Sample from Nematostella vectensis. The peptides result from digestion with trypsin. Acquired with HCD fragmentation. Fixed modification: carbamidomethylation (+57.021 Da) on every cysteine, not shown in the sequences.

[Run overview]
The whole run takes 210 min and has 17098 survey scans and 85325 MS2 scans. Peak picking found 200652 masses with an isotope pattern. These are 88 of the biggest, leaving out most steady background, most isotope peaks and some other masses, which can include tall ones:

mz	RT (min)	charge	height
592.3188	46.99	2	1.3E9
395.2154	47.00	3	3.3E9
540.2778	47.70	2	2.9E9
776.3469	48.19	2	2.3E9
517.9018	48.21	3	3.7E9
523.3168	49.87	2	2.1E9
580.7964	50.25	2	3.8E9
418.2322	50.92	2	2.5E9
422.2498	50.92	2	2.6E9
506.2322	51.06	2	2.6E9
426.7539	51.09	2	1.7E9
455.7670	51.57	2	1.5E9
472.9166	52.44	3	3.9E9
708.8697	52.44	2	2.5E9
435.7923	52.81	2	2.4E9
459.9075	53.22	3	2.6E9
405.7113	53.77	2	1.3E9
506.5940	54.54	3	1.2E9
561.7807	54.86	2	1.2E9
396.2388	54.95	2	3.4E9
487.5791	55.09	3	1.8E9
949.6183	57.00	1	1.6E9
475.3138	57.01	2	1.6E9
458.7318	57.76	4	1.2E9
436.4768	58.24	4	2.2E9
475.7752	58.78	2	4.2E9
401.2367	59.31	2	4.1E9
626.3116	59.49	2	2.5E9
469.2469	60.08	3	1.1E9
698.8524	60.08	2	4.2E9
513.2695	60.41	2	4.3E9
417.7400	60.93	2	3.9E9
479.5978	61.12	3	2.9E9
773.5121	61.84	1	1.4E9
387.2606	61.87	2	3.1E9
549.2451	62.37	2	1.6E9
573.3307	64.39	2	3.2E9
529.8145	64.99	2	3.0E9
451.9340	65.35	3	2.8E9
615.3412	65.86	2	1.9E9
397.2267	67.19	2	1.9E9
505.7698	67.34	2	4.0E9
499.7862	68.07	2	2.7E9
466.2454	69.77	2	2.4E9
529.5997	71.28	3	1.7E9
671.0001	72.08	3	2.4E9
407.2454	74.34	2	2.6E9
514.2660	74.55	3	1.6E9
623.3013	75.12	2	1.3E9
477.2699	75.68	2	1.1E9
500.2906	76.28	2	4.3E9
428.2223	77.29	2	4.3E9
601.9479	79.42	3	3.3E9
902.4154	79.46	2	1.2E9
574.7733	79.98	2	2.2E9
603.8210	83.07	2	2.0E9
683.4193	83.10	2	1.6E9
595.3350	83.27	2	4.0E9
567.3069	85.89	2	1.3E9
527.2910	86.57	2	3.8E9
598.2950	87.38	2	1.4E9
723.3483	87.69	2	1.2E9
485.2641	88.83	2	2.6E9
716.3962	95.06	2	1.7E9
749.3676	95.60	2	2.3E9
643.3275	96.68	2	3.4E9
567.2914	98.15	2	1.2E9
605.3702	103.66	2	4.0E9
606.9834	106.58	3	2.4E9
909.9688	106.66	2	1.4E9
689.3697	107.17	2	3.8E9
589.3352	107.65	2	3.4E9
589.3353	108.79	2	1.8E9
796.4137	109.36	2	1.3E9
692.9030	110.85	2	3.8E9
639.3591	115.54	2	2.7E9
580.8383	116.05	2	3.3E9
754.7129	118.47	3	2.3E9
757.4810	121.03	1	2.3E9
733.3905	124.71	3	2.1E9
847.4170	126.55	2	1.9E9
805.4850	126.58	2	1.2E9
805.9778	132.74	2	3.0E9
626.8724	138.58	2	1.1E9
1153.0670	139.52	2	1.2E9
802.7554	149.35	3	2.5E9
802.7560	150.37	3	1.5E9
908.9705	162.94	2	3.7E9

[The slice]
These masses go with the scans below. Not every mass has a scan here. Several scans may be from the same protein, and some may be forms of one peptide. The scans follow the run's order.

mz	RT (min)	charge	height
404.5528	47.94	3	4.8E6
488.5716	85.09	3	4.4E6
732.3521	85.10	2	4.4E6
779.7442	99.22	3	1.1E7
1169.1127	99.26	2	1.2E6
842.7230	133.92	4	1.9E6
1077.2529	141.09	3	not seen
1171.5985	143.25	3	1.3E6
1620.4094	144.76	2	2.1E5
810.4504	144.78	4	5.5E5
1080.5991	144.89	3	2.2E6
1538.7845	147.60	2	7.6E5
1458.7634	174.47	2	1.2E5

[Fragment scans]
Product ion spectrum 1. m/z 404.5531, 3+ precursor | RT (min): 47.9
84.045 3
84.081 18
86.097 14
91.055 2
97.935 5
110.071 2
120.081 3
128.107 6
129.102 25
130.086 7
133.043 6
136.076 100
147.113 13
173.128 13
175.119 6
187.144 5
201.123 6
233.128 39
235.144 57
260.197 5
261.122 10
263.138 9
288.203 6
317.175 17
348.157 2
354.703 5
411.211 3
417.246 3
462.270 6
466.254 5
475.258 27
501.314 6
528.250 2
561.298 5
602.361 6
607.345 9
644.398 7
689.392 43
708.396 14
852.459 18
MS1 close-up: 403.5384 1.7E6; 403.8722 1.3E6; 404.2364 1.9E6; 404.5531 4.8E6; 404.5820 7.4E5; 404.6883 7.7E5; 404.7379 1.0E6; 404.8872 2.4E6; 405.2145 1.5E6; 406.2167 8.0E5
Suggested sequence: YVPYSTTRPK - 0.99
From: NADH dehydrogenase [ubiquinone] 1 alpha subcomplex subunit 12 (NEMVEDRAFT_v1g181597, A7RT53)
Peak assignments: 136.08 is imm Y, 235.14 is a2, 689.39 is y6, 233.13 is int PY-CO, 475.26 is y8^2, 129.10 is y1-H2O, 852.46 is y7, 84.08 is imm K-NH3, 317.18 is y8^3, 147.11 is y1, 261.12 is int PY, 263.14 is b2, 130.09 is y1-NH3, 501.31 is y4, 602.36 is y5, 466.25 is y8-H2O^2, 348.16 is int PYS

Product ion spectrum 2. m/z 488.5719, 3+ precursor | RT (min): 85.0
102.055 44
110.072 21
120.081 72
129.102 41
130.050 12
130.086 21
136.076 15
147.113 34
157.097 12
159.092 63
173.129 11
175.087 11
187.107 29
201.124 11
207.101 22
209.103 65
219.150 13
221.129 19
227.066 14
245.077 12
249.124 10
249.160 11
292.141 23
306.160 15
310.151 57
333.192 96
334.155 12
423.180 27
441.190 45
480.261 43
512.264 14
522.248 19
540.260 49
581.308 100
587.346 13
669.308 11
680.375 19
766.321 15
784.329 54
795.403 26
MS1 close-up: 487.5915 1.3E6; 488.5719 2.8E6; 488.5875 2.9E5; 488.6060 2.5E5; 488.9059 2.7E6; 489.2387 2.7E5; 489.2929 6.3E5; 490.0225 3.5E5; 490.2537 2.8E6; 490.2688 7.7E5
Suggested sequence: AHTMVEDVTFWK - 0.99
From: Clathrin heavy chain (NEMVEDRAFT_v1g163153, A7RVC0)
Peak assignments: 581.31 is y4, 333.19 is y2, 120.08 is imm F, 209.10 is b2, 159.09 is imm W, 310.15 is b3, 784.33 is b7, 540.26 is b5, 441.19 is b4, 102.06 is imm E, 480.26 is y3, 129.10 is y1-H2O, 147.11 is y1, 423.18 is b4-H2O, 795.40 is y6, 292.14 is b3-H2O, 110.07 is imm H, 130.09 is y1-NH3, 221.13 is int TF-CO, 522.25 is b5-H2O, 680.38 is y5, 306.16 is int FW-CO, 766.32 is b7-H2O, 227.07 is int ED-H2O, 512.26 is y8^2, 245.08 is int ED, 334.16 is int FW, 201.12 is int VT, 669.31 is b6, 173.13 is int VT-CO, 249.12 is int TF

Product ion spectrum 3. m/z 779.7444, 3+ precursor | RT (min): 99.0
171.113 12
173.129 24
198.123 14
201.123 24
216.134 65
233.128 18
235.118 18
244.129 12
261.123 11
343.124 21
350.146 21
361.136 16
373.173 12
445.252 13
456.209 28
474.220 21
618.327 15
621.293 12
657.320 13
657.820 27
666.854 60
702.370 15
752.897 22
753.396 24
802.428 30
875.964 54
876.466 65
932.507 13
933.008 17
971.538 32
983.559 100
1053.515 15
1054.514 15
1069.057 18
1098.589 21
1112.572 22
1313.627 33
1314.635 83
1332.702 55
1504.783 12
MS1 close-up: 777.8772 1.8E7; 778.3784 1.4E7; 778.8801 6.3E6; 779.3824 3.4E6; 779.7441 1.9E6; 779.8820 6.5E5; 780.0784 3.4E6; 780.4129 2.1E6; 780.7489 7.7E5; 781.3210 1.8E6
Suggested sequence: ISGDTIFVTAPHDPTGGIIGVNR - 0.99
From: Clathrin heavy chain (NEMVEDRAFT_v1g163153, A7RVC0)
Peak assignments: 983.56 is y10, 876.47 is y17^2+i, 666.85 is y13^2, 1332.70 is y13, 875.96 is y17^2, 802.43 is y16^2, 456.21 is b5-H2O, 201.12 is b2, 173.13 is a2, 753.40 is y15^2+i, 1112.57 is y22^2, 752.90 is y15^2, 474.22 is b5, 1098.59 is y11, 350.15 is int PHD, 1069.06 is y21^2, 235.12 is int PH, 933.01 is y18^2+i, 361.14 is int SGDT, 618.33 is y12^2, 702.37 is y14^2, 445.25 is y4, 932.51 is y18^2, 373.17 is b4, 171.11 is int GI, 1504.78 is y15

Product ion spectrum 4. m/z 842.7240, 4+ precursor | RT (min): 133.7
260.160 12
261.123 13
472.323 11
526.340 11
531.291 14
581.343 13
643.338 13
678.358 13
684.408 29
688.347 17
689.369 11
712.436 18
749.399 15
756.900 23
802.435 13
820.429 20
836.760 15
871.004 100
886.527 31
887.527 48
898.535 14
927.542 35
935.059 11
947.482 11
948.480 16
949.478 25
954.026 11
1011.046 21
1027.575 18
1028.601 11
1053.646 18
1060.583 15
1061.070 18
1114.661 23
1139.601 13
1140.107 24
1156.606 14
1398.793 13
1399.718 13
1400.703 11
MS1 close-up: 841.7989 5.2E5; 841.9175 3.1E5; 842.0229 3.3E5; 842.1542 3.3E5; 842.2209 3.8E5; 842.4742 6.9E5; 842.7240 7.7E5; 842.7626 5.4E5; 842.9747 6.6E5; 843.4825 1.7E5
Suggested sequence: KGQVLSVSVEEENIIPYITNVLQKPDLALR with an M+2 precursor - 0.90
From: Clathrin heavy chain (NEMVEDRAFT_v1g163153, A7RVC0)
Peak assignments: 871.00 is y15^2, 927.54 is y16^2, 684.41 is y6, 756.90 is b14^2, 1053.65 is y9, 1027.58 is b10, 712.44 is b7, 1156.61 is b11, 898.54 is b9, 1139.60 is b11-NH3, 1399.72 is b13, 643.34 is b12^2, 261.12 is int PY, 526.34 is b5, 472.32 is y4

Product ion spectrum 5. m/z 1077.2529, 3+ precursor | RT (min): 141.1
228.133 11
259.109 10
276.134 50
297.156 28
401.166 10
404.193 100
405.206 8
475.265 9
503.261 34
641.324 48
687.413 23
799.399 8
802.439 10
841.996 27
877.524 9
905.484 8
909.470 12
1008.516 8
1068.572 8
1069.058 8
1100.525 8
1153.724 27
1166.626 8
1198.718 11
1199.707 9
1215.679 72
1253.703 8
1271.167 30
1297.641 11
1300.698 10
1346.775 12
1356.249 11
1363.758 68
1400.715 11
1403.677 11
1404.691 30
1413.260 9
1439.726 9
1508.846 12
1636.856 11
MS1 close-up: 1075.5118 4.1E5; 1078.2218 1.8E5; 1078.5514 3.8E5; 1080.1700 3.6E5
Suggested sequence: FQQVPAQPGQTSPLLQYFGILLDQGKLNK with an M+1 precursor - 0.90
From: Clathrin heavy chain (NEMVEDRAFT_v1g163153, A7RVC0)
Peak assignments: 404.19 is b3, 1215.68 is y22^2, 1363.76 is y25^2, 276.13 is b2, 503.26 is b4, 297.16 is int PAQ, 687.41 is y6, 1508.85 is y13, 1198.72 is y11, 228.13 is int QV, 802.44 is y7, 259.11 is b2-NH3, 475.27 is a4, 1413.26 is y26^2, 799.40 is b7

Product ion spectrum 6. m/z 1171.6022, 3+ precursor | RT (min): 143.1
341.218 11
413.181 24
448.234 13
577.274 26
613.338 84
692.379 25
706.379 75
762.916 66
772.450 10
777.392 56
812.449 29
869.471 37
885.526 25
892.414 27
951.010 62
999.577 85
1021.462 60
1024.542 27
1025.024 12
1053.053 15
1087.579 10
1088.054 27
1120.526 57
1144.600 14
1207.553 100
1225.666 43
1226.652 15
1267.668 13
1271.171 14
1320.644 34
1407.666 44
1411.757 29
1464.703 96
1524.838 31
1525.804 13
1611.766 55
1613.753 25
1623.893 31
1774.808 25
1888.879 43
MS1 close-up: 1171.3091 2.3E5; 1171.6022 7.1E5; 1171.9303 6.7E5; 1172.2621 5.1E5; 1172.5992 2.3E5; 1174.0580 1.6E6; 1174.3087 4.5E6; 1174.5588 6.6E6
Suggested sequence: AIVHTHLLNPEWLVNYFGSLSVEDSLECLR with an M+1 precursor - 0.99
From: Clathrin heavy chain (NEMVEDRAFT_v1g163153, A7RVC0)
Peak assignments: 1207.55 is y10, 1464.70 is y13, 999.58 is b9, 613.34 is b11^2, 706.38 is b12^2, 762.92 is b13^2, 951.01 is b16^2, 1021.46 is y8, 1120.53 is y9, 777.39 is y6, 1611.77 is y14, 1407.67 is y12, 1225.67 is b11, 1888.88 is y16, 869.47 is b15^2, 1320.64 is y11, 1524.84 is b13, 1623.89 is b14, 1411.76 is b12, 812.45 is b14^2, 1024.54 is b17^2, 892.41 is y7, 1088.05 is b19-NH3^2, 577.27 is y4, 1774.81 is y15, 885.53 is b8, 413.18 is int PEW, 1053.05 is b18^2, 1144.60 is b20-NH3^2, 448.23 is y3, 341.22 is int LLN, 1087.58 is b19-H2O^2, 772.45 is b7

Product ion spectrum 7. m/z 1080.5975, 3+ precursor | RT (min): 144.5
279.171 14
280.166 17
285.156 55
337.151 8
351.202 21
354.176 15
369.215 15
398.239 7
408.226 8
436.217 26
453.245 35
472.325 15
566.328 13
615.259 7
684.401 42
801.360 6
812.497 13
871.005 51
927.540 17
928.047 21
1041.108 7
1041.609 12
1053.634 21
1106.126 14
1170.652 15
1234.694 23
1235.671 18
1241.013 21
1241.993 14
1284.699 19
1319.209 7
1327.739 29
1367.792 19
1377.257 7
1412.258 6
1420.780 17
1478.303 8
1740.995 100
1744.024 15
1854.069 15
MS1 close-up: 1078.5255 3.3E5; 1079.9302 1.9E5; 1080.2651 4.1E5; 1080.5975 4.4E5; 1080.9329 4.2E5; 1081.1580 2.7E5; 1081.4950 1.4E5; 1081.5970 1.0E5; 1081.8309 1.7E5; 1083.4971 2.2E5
Suggested sequence: GQVLSVSVEEENIIPYITNVLQKPDLALR with an M+2 precursor - 0.90
From: Clathrin heavy chain (NEMVEDRAFT_v1g163153, A7RVC0)
Peak assignments: 1741.00 is y15, 285.16 is b3, 871.01 is y15^2, 684.40 is y6, 1327.74 is y23^2, 928.05 is y16^2+i, 1053.63 is y9, 1367.79 is y12, 1420.78 is y25^2, 927.54 is y16^2, 1854.07 is y16, 472.33 is y4, 812.50 is y7, 566.33 is b6-H2O, 1041.61 is y18^2+i, 1041.11 is y18^2, 1319.21 is y23-NH3^2, 398.24 is b4, 1377.26 is y24^2, 1412.26 is y25-NH3^2

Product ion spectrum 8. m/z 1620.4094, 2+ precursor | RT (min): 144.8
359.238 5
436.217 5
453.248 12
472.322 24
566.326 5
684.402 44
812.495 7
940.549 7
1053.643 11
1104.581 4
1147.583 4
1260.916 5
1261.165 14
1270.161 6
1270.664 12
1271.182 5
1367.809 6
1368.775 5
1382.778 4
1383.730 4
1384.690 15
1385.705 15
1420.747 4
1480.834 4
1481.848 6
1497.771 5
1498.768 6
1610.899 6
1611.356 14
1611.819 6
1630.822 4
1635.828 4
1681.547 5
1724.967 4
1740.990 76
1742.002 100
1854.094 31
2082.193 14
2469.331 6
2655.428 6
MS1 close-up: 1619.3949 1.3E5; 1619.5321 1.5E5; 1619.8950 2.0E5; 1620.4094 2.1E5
Suggested sequence: GQVLSVSVEEENIIPYITN[Deamidated]VLQKPDLALR with an M+1 precursor - 0.60; or GQVLSVSVEEENIIPYITNVLQKPDLALR with an M+2 precursor - 0.25
A deamidated peptide is hard to tell from a heavier isotope of the unmodified one.
From: Clathrin heavy chain (NEMVEDRAFT_v1g163153, A7RVC0)
Peak assignments (top candidate): 1742.00 is y15, 684.40 is y6, 472.32 is y4, 1385.71 is b13+i, 1384.69 is b13, 2082.19 is y18, 1611.36 is precursor-NH3^2, 1053.64 is y9, 940.55 is y8, 812.50 is y7, 1481.85 is y13, 1610.90 is precursor-H2O^2, 2655.43 is y23, 1498.77 is b14+i, 2469.33 is y21, 1497.77 is b14, 1368.78 is y12, 359.24 is y3, 566.33 is b6-H2O, 1724.97 is y15-NH3

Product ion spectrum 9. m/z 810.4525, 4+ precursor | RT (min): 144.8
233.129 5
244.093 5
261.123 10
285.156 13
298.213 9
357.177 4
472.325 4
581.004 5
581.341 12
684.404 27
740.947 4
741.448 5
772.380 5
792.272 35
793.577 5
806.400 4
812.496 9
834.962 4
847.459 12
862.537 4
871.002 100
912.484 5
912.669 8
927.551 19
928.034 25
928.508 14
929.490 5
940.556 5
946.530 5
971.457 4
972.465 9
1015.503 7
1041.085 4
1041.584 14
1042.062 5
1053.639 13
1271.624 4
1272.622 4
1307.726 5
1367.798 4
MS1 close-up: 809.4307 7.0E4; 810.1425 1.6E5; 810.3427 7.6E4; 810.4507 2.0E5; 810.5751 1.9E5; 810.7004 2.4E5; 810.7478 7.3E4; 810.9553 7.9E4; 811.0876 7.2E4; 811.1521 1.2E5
Suggested sequence: GQVLSVSVEEENIIPYITNVLQKPDLALR with an M+1 precursor - 0.85; or anything else - 0.15
From: Clathrin heavy chain (NEMVEDRAFT_v1g163153, A7RVC0)
Peak assignments: 871.00 is y15^2, 684.40 is y6, 927.55 is y16^2, 285.16 is b3, 1053.64 is y9, 581.34 is y15^3+i, 261.12 is int PY, 812.50 is y7, 298.21 is int LAL, 244.09 is int EN, 233.13 is int PY-CO, 581.00 is y15^3, 940.56 is y8, 741.45 is y13^2+i, 357.18 is int ENI, 1367.80 is y12, 740.95 is y13^2, 1272.62 is b12+i, 1271.62 is b12, 472.33 is y4

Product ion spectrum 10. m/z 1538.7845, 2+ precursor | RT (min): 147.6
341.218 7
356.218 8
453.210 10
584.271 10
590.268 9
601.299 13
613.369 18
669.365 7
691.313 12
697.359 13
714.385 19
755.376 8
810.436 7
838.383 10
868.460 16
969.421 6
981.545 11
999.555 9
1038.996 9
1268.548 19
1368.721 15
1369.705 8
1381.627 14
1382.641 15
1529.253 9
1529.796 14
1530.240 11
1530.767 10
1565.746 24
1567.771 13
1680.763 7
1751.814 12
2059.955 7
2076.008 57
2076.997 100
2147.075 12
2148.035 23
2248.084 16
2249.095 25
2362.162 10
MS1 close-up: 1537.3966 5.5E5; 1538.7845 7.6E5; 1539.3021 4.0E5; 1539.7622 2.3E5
Suggested sequence: LLEMNLLTAPQVADAILGNQMFTHYDR with an M+2 precursor - 0.50; or LLEMNLLTAPQ[Deamidated]VADAILGNQMFTHYDR with an M+1 precursor - 0.50
A deamidated peptide is hard to tell from a heavier isotope of the unmodified one.
From: Clathrin heavy chain (NEMVEDRAFT_v1g163153, A7RVC0)
Peak assignments (top candidate): 2077.00 is y18+i, 2076.01 is y18, 2249.10 is y20+i, 1565.75 is y13, 714.39 is b6, 1268.55 is y10, 2248.08 is y20, 1382.64 is y11+i, 1381.63 is y11, 601.30 is b5, 697.36 is b6-NH3, 1751.81 is y15, 691.31 is y5, 981.55 is b9-H2O, 838.38 is y6, 584.27 is b5-NH3, 453.21 is y3, 590.27 is y4, 1529.25 is precursor-NH3^2, 999.56 is b9, 356.22 is b3, 1680.76 is y14, 341.22 is int NLL, 810.44 is b7-NH3, 969.42 is y7

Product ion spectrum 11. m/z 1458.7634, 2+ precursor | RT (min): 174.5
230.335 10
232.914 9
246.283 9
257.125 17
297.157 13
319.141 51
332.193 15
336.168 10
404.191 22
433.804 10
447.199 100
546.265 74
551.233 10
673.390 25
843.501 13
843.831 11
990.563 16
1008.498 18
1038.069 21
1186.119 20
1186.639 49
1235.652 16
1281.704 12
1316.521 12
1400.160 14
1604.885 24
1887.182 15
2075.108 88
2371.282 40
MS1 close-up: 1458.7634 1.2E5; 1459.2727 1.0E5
Suggested sequence: [Carbamyl]-FQQVPAQPGQTSPLLQYFGILLDQGK - 0.40; or anything else - 0.60
From: Clathrin heavy chain (NEMVEDRAFT_v1g163153, A7RVC0), if the peptide is right
Peak assignments: 447.20 is b3, 2075.11 is y19, 546.27 is b4, 319.14 is b2, 2371.28 is y22, 673.39 is y6, 1604.89 is y14, 1038.07 is y19^2, 1186.12 is y22^2, 257.13 is int QQ, 990.56 is y9, 1235.65 is y23^2, 332.19 is y3, 843.50 is y8, 297.16 is int PAQ, 1281.70 is y11

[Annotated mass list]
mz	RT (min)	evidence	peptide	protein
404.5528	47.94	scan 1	YVPYSTTRPK	NADH dehydrogenase [ubiquinone] 1 alpha subcomplex subunit 12 (A7RT53)
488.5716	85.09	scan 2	AHTMVEDVTFWK	Clathrin heavy chain (A7RVC0)
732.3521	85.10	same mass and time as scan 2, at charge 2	AHTMVEDVTFWK	Clathrin heavy chain (A7RVC0)
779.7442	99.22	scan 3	ISGDTIFVTAPHDPTGGIIGVNR	Clathrin heavy chain (A7RVC0)
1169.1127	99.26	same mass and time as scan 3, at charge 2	ISGDTIFVTAPHDPTGGIIGVNR	Clathrin heavy chain (A7RVC0)
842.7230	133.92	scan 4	KGQVLSVSVEEENIIPYITNVLQKPDLALR with an M+2 precursor	Clathrin heavy chain (A7RVC0)
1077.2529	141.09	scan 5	FQQVPAQPGQTSPLLQYFGILLDQGKLNK with an M+1 precursor	Clathrin heavy chain (A7RVC0)
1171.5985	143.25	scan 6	AIVHTHLLNPEWLVNYFGSLSVEDSLECLR with an M+1 precursor	Clathrin heavy chain (A7RVC0)
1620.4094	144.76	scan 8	GQVLSVSVEEENIIPYITN[Deamidated]VLQKPDLALR with an M+1 precursor (uncertain)	Clathrin heavy chain (A7RVC0)
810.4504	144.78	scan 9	GQVLSVSVEEENIIPYITNVLQKPDLALR with an M+1 precursor	Clathrin heavy chain (A7RVC0)
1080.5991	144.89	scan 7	GQVLSVSVEEENIIPYITNVLQKPDLALR with an M+2 precursor	Clathrin heavy chain (A7RVC0)
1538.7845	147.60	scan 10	LLEMNLLTAPQVADAILGNQMFTHYDR with an M+2 precursor (uncertain)	Clathrin heavy chain (A7RVC0)
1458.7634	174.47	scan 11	[Carbamyl]-FQQVPAQPGQTSPLLQYFGILLDQGK (only a guess)	Clathrin heavy chain (A7RVC0), if the peptide is right

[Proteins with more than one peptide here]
- Scans 2, 3, 4, 5, 6, 7, 8, 9 and 10: 7 peptides of Clathrin heavy chain (NEMVEDRAFT_v1g163153, A7RVC0). These scans cover residues 101-112, 298-350, 401-429, 585-611 and 640-669 of its 1677 residues. Scan 11 may belong here too.